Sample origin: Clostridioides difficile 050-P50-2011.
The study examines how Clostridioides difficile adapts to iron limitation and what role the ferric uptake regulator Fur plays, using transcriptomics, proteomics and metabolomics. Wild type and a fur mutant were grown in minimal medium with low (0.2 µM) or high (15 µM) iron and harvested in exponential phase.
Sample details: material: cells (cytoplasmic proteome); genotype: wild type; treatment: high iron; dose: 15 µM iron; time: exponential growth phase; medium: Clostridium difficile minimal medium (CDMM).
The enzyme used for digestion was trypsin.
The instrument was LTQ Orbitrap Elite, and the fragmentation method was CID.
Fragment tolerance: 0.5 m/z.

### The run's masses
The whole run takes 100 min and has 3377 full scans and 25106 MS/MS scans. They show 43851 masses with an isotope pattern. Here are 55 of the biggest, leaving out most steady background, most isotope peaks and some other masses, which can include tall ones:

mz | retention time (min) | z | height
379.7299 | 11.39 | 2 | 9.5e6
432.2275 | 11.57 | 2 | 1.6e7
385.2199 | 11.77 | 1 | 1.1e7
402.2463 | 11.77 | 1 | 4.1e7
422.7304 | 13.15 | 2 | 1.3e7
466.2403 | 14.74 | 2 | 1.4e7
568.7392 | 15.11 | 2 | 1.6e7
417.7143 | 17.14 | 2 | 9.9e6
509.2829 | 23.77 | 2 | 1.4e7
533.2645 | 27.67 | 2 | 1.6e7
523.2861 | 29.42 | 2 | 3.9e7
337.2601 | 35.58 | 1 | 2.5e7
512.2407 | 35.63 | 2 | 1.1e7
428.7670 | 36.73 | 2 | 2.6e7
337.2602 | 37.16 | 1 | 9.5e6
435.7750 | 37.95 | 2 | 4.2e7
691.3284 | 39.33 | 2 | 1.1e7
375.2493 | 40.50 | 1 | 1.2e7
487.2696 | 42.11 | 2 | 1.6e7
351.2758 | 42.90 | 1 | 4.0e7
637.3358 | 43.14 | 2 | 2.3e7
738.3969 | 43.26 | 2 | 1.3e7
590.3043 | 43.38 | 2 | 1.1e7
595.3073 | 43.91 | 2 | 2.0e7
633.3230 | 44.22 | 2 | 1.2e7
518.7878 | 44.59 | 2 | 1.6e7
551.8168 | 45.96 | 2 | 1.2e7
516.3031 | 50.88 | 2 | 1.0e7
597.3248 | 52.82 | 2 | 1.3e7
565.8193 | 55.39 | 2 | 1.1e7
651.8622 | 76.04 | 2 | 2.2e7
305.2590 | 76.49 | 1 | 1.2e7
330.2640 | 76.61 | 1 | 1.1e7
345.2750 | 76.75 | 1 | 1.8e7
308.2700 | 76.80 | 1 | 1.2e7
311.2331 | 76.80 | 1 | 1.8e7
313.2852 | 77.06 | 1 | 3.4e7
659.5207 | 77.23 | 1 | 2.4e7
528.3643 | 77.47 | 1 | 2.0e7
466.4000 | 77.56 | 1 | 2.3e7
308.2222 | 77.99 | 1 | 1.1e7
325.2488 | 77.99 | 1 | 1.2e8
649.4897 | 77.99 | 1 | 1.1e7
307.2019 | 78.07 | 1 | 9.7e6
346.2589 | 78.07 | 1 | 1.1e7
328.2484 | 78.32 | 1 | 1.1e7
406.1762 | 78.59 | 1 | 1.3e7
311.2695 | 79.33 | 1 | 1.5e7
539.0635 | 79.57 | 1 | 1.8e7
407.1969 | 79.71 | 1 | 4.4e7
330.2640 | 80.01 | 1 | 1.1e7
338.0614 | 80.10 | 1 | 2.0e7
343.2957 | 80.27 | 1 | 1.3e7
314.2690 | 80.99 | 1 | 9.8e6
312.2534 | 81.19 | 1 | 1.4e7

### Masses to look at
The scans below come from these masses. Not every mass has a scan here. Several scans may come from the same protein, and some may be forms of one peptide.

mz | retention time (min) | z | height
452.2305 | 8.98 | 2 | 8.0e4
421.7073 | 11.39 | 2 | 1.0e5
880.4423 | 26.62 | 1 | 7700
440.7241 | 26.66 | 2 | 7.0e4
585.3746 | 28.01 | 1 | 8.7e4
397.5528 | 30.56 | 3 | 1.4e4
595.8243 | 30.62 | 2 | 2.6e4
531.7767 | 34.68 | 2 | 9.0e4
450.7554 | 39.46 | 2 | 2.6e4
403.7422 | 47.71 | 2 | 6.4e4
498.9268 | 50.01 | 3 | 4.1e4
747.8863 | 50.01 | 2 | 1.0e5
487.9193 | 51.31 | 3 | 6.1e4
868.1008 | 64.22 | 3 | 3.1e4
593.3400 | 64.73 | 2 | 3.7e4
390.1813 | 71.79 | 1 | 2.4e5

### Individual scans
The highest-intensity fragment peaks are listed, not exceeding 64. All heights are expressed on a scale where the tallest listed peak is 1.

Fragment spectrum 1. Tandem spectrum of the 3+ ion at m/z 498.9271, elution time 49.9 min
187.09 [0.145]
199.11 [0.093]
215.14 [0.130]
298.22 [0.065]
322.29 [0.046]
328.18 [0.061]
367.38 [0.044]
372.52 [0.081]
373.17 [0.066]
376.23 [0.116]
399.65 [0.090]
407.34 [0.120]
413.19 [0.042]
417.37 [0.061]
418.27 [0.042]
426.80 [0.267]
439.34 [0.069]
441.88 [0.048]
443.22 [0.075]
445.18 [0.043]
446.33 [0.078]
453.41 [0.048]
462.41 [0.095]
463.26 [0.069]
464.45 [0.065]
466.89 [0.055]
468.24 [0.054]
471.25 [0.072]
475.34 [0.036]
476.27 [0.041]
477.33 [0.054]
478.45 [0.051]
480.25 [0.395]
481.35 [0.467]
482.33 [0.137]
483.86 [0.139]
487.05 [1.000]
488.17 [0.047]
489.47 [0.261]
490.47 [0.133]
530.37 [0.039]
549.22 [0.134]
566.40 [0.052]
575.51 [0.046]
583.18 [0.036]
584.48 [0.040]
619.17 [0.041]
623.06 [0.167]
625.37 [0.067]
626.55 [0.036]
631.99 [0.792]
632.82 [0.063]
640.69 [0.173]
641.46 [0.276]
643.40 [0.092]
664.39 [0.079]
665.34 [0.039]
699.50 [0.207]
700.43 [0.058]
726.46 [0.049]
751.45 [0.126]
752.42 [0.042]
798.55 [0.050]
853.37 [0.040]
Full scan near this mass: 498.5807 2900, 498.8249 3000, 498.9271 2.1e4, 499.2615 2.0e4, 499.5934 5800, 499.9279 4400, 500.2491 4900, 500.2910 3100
Marked peaks: {"462.41": "y4", "549.22": "y5 +S", "664.39": "y6 +D", "751.45": "y7 +S", "376.23": "y7++", "426.80": "y8++ +T", "584.48": "y11++ +TTL", "640.69": "y12++ +I", "215.14": "b2 +TL", "328.18": "b3 +I", "530.37": "b5 +TT", "643.40": "b6 +L", "407.34": "b8-H2O++", "187.09": "a2", "665.34": "y6 M+1", "752.42": "y7 M+1"}
Candidate sequences: {"TLITTLTSDSNNSK": "almost certain, 99%"}

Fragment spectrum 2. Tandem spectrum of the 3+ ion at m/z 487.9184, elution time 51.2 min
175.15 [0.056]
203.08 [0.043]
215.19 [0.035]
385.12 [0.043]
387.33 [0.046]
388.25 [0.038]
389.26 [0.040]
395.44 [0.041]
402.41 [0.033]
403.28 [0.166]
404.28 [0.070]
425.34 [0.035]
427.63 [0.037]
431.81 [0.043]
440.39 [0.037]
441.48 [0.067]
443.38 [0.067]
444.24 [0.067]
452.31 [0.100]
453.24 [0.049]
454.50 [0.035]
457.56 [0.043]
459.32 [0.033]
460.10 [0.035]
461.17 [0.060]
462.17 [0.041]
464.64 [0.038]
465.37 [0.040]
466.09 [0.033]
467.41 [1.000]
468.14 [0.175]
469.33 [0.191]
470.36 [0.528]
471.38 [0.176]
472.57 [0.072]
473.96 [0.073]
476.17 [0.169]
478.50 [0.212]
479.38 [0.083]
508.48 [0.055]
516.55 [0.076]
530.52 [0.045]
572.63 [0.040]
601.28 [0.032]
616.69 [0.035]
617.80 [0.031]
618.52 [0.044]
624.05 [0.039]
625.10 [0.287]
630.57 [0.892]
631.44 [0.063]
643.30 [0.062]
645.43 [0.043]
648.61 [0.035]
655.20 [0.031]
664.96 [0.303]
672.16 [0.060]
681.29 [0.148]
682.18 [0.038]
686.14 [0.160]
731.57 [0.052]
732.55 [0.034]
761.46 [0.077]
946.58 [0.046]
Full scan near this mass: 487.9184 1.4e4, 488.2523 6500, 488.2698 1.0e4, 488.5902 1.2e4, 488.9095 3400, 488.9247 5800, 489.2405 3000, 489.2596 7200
Marked peaks: {"403.28": "y3 +IDR", "645.43": "y5 +EI", "387.33": "y6++ +K", "508.48": "y8++ +IE", "630.57": "y10++ +DE", "681.29": "y11++ +T", "203.08": "b2 +TT", "946.58": "b8"}
Candidate sequences: {"TTDEIEKEIIDR": "almost certain, 99%"}

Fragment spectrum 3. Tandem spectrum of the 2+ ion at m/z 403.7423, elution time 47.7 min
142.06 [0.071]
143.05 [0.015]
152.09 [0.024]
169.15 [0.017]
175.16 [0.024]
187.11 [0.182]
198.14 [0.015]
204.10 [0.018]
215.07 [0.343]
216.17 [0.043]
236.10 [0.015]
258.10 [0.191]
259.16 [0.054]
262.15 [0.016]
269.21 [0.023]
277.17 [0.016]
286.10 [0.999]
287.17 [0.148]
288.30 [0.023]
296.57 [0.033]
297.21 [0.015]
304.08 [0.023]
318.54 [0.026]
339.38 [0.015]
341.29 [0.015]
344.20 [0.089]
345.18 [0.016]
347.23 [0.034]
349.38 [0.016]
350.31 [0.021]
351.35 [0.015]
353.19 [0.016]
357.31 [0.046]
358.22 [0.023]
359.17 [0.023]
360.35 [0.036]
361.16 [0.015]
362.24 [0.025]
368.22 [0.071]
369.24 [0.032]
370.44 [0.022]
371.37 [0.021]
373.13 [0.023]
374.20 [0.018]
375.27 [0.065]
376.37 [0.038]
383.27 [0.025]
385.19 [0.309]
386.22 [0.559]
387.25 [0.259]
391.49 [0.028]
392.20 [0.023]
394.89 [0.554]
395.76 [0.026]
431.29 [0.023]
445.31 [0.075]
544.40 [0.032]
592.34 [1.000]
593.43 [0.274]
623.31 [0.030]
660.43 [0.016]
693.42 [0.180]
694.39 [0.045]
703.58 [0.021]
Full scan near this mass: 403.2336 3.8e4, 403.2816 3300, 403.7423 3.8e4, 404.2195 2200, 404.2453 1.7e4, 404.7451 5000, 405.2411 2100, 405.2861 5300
Marked peaks: {"445.31": "y5", "592.34": "y6 +F", "693.42": "y7 +T", "215.07": "b2 +IT", "362.24": "b3 +F", "344.20": "b3-H2O", "187.11": "a2 or y2-NH3", "394.89": "parent-H2O++", "593.43": "y6 M+1", "694.39": "y7 M+1"}
Candidate sequences: {"ITFGALGK": "highly likely, 95%"}

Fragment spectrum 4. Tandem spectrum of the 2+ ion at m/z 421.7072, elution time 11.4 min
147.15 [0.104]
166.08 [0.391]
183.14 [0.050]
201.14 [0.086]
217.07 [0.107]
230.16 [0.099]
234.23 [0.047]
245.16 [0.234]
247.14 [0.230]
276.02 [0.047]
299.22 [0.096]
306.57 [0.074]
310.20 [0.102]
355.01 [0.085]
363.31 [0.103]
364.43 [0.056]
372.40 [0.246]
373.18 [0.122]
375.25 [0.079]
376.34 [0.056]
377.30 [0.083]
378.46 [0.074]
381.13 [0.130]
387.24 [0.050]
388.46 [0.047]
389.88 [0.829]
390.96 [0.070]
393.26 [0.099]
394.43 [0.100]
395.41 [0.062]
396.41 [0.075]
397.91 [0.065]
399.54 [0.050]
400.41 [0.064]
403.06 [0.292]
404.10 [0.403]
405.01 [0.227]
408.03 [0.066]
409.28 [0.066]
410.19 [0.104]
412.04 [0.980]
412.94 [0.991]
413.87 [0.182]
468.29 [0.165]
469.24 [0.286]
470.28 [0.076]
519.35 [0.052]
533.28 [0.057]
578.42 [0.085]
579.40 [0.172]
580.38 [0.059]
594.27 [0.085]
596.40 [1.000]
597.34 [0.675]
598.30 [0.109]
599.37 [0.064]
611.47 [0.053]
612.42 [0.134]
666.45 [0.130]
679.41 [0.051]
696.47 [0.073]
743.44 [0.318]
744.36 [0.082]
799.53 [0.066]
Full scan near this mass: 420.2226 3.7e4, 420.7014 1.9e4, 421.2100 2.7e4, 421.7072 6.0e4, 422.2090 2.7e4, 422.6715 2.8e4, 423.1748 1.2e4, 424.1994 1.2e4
Marked peaks: {"147.15": "y1 +K", "310.20": "y2 +Y", "381.13": "y3 +A", "468.29": "y4 +S", "596.40": "y5 +Q", "743.44": "y6 +M[+15.9949]", "372.40": "y6++", "247.14": "b2 +VM[+15.9949]", "375.25": "b3 +Q", "533.28": "b5 +SA", "696.47": "b6 +Y", "363.31": "y3-H2O or y6-H2O++", "412.94": "parent-H2O++", "744.36": "y6 M+1"}
Candidate sequences: {"VM[+15.9949]QSAYK": "almost certain, 99%"}

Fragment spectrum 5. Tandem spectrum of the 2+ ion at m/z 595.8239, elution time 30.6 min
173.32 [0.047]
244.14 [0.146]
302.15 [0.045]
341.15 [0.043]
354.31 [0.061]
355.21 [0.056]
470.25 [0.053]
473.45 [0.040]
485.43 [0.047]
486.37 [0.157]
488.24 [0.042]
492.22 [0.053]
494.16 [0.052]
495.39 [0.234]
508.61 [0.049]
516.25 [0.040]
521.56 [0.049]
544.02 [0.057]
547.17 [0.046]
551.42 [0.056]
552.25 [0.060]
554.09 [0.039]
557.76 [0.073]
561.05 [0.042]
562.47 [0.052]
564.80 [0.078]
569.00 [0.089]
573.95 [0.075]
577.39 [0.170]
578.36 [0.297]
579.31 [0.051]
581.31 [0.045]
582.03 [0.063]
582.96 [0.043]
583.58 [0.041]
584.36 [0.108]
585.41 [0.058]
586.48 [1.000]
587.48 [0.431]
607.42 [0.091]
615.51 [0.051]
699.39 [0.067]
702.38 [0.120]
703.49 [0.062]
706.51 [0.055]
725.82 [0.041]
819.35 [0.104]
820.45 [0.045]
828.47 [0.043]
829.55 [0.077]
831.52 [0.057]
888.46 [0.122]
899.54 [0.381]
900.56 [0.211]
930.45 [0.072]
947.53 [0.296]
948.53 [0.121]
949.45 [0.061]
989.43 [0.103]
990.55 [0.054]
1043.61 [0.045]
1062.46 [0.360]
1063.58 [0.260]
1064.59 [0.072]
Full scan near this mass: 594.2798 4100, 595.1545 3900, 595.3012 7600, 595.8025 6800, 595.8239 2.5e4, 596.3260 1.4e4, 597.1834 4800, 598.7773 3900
Marked peaks: {"244.14": "y2 +PK", "485.43": "y4 +IQ", "584.36": "y5 +V", "699.39": "y6 +D", "828.47": "y7 +E", "899.54": "y8 +A", "1062.46": "y9 +Y", "492.22": "b4", "607.42": "b5 +D", "706.51": "b6 +V", "819.35": "b7 +I", "947.53": "b8 +Q", "930.45": "b8-NH3", "586.48": "parent-H2O++", "820.45": "b7 M+1", "900.56": "y8 M+1", "948.53": "b8 M+1", "1063.58": "y9 M+1"}
Candidate sequences: {"KYAEDVIQPK": "almost certain, 99%"}

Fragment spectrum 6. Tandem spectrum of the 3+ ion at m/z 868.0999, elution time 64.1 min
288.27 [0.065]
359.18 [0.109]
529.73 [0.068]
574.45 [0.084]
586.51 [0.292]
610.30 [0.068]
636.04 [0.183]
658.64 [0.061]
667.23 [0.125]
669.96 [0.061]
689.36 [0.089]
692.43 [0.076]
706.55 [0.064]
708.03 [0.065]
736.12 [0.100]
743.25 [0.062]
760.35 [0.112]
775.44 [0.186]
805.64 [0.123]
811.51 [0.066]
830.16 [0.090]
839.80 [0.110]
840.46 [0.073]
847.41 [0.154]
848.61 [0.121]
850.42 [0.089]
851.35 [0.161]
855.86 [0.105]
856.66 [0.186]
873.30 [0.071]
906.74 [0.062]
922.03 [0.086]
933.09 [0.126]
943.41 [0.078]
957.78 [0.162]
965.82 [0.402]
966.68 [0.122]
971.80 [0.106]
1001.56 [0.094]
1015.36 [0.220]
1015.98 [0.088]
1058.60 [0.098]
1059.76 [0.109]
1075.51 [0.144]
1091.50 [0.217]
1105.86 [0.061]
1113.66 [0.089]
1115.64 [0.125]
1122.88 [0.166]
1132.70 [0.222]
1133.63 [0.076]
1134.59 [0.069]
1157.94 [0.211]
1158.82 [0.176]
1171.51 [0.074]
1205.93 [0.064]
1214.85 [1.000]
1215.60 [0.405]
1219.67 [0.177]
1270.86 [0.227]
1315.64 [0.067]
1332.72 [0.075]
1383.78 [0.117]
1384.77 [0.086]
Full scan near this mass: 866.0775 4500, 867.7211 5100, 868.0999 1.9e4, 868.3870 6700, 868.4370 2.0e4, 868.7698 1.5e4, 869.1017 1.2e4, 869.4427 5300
Marked peaks: {"288.27": "y2 +LR", "359.18": "y3 +A", "574.45": "y5 +SQ", "775.44": "y7 +NS", "1075.51": "y10 +GNE", "1132.70": "y11 +G", "1219.67": "y12 +S", "610.30": "y12++", "1332.72": "y13 +I", "667.23": "y13++", "922.03": "y18++", "957.78": "y19++ +A", "689.36": "b6", "760.35": "b7 +A", "1171.51": "b11", "1270.86": "b12 +V", "636.04": "b12++", "1383.78": "b13 +I", "692.43": "b13++", "736.12": "b14++ +S", "850.42": "b17++ +GGN", "971.80": "b19++ +EN", "1015.36": "b20++ +S", "1122.88": "b22++ +SQ", "1214.85": "b24++ +AL", "1001.56": "y9-NH3", "1115.64": "y11-NH3", "1315.64": "y13-NH3", "743.25": "b7-NH3", "1205.93": "b24-H2O++", "856.66": "y17-H2O++ or b8-NH3", "1058.60": "b10 or b21++", "1133.63": "y11 M+1", "1384.77": "b13 M+1"}
Candidate sequences: {"LDM[+15.9949]NAQAIGQLVISGGNENSSQALR": "almost certain, 99%"}

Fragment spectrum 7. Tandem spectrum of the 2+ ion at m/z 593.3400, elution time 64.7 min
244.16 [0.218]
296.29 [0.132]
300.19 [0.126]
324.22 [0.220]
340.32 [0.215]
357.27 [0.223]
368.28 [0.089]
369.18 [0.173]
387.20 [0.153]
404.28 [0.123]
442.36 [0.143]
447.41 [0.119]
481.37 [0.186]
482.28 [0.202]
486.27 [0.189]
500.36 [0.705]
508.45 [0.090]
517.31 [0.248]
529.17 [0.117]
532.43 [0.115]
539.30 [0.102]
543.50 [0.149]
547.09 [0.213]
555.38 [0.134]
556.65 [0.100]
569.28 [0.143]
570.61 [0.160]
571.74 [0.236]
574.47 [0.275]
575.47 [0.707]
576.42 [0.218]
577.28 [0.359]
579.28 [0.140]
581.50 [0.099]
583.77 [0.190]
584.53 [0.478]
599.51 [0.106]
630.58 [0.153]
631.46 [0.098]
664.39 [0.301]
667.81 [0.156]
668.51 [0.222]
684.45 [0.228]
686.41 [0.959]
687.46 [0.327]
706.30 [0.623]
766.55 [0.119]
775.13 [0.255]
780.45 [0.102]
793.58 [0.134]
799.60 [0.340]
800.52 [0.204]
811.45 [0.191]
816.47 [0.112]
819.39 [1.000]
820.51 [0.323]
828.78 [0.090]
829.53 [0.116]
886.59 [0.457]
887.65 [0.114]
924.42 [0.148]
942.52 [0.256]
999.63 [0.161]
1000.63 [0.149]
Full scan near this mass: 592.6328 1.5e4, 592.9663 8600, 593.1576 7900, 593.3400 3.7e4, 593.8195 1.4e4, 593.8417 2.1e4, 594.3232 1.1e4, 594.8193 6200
Marked peaks: {"244.16": "y2 +PK", "357.27": "y3 +L", "486.27": "y4 +E", "599.51": "y5 +I", "686.41": "y6 +S", "799.60": "y7 +I", "886.59": "y8 +S", "999.63": "y9 +L", "300.19": "b3 +GEL", "387.20": "b4 +S", "829.53": "b8", "942.52": "b9 +L", "369.18": "b4-H2O", "482.28": "b5-H2O", "569.28": "b6-H2O", "811.45": "b8-H2O", "500.36": "b5 or y9++", "584.53": "parent-H2O++", "687.46": "y6 M+1", "800.52": "y7 M+1", "887.65": "y8 M+1"}
Candidate sequences: {"GELSISIELPK": "almost certain, 99%"}

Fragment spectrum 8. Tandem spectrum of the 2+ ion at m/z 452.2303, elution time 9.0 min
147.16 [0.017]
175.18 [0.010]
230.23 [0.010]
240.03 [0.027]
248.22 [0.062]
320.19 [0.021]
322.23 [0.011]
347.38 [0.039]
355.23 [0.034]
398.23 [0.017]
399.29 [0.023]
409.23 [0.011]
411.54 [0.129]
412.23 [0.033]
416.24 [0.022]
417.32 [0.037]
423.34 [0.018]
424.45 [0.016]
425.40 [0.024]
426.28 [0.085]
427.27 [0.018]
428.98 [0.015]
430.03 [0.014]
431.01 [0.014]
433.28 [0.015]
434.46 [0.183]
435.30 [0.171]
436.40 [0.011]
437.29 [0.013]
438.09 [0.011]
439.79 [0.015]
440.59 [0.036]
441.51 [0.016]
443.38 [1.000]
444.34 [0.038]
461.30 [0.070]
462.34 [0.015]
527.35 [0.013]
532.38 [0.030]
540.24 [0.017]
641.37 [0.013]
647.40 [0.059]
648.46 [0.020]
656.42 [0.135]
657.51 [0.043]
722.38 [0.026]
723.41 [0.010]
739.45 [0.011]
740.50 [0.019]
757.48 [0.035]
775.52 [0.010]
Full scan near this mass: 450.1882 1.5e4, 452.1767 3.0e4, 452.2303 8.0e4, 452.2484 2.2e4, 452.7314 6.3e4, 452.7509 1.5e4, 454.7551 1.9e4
Marked peaks: {"347.38": "y3 +TVK", "461.30": "y4 +N", "532.38": "y5 +A", "647.40": "y6 +D", "240.03": "b2-NH3", "355.23": "b3-NH3", "425.40": "b4-H2O", "426.28": "b4-NH3", "443.38": "parent-H2O++", "427.27": "b4-NH3 M+1", "462.34": "y4 M+1", "648.46": "y6 M+1"}
Candidate sequences: {"QQDANTVK": "almost certain, 99%"}

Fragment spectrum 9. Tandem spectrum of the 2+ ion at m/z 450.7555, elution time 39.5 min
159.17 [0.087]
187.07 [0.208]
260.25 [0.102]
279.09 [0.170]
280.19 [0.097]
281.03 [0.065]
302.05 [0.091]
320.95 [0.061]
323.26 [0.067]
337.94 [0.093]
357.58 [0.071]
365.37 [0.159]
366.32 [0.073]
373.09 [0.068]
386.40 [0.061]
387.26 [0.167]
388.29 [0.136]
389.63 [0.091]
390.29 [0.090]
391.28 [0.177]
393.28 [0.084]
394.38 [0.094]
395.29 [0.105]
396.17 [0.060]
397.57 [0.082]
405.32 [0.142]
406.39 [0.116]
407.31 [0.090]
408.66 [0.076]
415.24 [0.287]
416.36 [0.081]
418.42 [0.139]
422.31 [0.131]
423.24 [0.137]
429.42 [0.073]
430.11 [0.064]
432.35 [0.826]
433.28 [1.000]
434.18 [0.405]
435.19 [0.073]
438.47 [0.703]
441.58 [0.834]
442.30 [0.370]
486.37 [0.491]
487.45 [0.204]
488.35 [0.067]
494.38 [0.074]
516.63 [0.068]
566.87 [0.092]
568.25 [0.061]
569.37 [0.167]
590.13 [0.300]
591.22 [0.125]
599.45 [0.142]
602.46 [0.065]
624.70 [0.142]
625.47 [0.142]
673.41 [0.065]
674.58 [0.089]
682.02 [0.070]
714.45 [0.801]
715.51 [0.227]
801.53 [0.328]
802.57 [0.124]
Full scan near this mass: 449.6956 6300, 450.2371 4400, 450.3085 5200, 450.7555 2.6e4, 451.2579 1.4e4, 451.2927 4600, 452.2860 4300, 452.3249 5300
Marked peaks: {"260.25": "y2 +IK", "486.37": "y4 +PE", "599.45": "y5 +I", "714.45": "y6 +D", "801.53": "y7 +S", "187.07": "b2 +VS", "302.05": "b3 +D", "415.24": "b4 +I", "494.38": "b5-H2O", "159.17": "a2", "387.26": "a4", "441.58": "parent-H2O++", "416.36": "b4 M+1", "487.45": "y4 M+1", "715.51": "y6 M+1", "802.57": "y7 M+1"}
Candidate sequences: {"VSDIPEIK": "almost certain, 99%"}

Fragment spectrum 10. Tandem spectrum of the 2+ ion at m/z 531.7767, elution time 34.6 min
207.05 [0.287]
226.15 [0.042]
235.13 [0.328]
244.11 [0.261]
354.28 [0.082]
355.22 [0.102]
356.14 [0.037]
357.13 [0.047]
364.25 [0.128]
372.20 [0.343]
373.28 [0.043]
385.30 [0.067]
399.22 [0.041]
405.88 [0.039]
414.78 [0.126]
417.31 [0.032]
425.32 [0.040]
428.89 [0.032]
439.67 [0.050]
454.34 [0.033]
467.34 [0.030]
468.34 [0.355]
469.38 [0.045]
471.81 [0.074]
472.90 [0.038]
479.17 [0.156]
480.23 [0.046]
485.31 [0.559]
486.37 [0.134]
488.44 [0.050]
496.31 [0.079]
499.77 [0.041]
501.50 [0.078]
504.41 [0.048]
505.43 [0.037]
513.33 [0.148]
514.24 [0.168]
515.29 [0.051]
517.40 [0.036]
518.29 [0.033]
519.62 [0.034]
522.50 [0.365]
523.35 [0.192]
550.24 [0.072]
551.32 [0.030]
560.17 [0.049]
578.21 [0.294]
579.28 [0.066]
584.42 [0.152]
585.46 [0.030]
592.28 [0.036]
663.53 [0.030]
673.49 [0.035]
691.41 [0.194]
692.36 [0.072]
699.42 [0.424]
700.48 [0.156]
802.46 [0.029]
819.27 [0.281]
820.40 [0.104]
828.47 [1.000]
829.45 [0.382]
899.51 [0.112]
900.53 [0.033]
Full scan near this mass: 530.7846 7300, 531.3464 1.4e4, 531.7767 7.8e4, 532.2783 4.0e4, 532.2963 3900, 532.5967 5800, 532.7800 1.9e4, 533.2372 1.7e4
Compared with scan 5, this peptide measures about 128.09 Da lighter. The peaks in common include that scan's y2, y4, y5, y6, y7 and y8. Moved by the same mass: that scan's b4 to 364.25 (b3 here), b5 to 479.17 (b4 here), b6 to 578.21 (b5 here), b7 to 691.41 (b6 here), b8 to 819.27 (b7 here).
Marked peaks: {"244.11": "y2 +PK", "372.20": "y3 +Q", "485.31": "y4 +I", "584.42": "y5 +V", "699.42": "y6 +D", "828.47": "y7 +E", "414.78": "y7++", "899.51": "y8 +A", "235.13": "b2 +YA", "364.25": "b3 +E", "479.17": "b4 +D", "578.21": "b5 +V", "691.41": "b6 +I", "819.27": "b7 +Q", "226.15": "y2-H2O", "354.28": "y3-H2O", "355.22": "y3-NH3", "467.34": "y4-H2O", "468.34": "y4-NH3", "560.17": "b5-H2O", "802.46": "b7-NH3", "207.05": "a2", "550.24": "a5", "522.50": "parent-H2O++", "373.28": "y3 M+1", "469.38": "y4-NH3 M+1", "480.23": "b4 M+1", "486.37": "y4 M+1", "579.28": "b5 M+1", "585.46": "y5 M+1", "692.36": "b6 M+1", "700.48": "y6 M+1", "820.40": "b7 M+1", "829.45": "y7 M+1", "900.53": "y8 M+1"}
Candidate sequences: {"YAEDVIQPK": "almost certain, 99%"}

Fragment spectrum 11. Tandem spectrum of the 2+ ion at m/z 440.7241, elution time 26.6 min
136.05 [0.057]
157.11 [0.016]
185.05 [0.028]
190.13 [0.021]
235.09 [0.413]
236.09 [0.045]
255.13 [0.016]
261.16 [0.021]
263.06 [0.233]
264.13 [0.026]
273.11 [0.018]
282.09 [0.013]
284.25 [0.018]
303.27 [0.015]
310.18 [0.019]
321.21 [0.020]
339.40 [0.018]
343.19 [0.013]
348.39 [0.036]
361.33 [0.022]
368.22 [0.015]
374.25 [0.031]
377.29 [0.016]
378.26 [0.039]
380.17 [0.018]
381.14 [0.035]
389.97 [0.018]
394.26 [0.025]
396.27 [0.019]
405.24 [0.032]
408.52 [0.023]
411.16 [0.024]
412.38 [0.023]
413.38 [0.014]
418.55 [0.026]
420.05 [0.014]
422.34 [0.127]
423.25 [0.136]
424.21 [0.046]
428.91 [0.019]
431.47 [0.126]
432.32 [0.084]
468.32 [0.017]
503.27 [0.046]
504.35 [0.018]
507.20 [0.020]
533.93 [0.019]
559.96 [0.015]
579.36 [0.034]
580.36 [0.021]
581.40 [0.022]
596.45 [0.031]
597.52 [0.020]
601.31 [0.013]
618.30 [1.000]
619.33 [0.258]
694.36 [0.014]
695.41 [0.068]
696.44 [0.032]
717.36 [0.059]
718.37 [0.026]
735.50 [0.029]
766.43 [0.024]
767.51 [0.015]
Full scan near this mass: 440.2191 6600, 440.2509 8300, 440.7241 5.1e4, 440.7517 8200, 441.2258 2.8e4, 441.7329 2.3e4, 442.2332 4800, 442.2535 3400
Marked peaks: {"261.16": "y2 +NK", "374.25": "y3 +L", "503.27": "y4 +E", "618.30": "y5 +D", "263.06": "b2 +YV", "378.26": "b3 +D", "507.20": "b4 +E", "235.09": "a2", "431.47": "parent-H2O++", "504.35": "y4 M+1", "619.33": "y5 M+1"}
Candidate sequences: {"YVDELNK": "almost certain, 98%"}

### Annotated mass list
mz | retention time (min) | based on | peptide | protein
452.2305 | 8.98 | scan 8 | QQDANTVK | Multidrug efflux pump (Q181Y9)
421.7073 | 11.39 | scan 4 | VM[+15.9949]QSAYK | Multidrug efflux pump (Q181Y9)
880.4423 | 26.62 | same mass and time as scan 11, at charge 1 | YVDELNK | Multidrug efflux pump (Q181Y9)
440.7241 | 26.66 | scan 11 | YVDELNK | Multidrug efflux pump (Q181Y9)
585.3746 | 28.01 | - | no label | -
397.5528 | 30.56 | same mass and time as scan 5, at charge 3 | KYAEDVIQPK | Multidrug efflux pump (Q181Y9)
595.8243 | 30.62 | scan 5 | KYAEDVIQPK | Multidrug efflux pump (Q181Y9)
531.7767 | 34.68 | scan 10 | YAEDVIQPK | Multidrug efflux pump (Q181Y9)
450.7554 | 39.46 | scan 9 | VSDIPEIK | Multidrug efflux pump (Q181Y9)
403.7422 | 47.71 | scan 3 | ITFGALGK | Multidrug efflux pump (Q181Y9)
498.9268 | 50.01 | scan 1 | TLITTLTSDSNNSK | Multidrug efflux pump (Q181Y9)
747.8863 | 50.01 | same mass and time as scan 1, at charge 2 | TLITTLTSDSNNSK | Multidrug efflux pump (Q181Y9)
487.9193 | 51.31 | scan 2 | TTDEIEKEIIDR | Multidrug efflux pump (Q181Y9)
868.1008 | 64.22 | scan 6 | LDM[+15.9949]NAQAIGQLVISGGNENSSQALR | Multidrug efflux pump (Q181Y9)
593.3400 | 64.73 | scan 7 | GELSISIELPK | Multidrug efflux pump (Q181Y9)
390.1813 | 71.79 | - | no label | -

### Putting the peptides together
- Scans 1, 2, 3, 4, 5, 6, 7, 8, 9, 10 and 11: 11 peptides of Multidrug efflux pump (CD630_24070, Q181Y9). These scans cover residues 131-165, 288-309, 458-465, 556-566, 584-605 and 621-632 of its 1044 residues.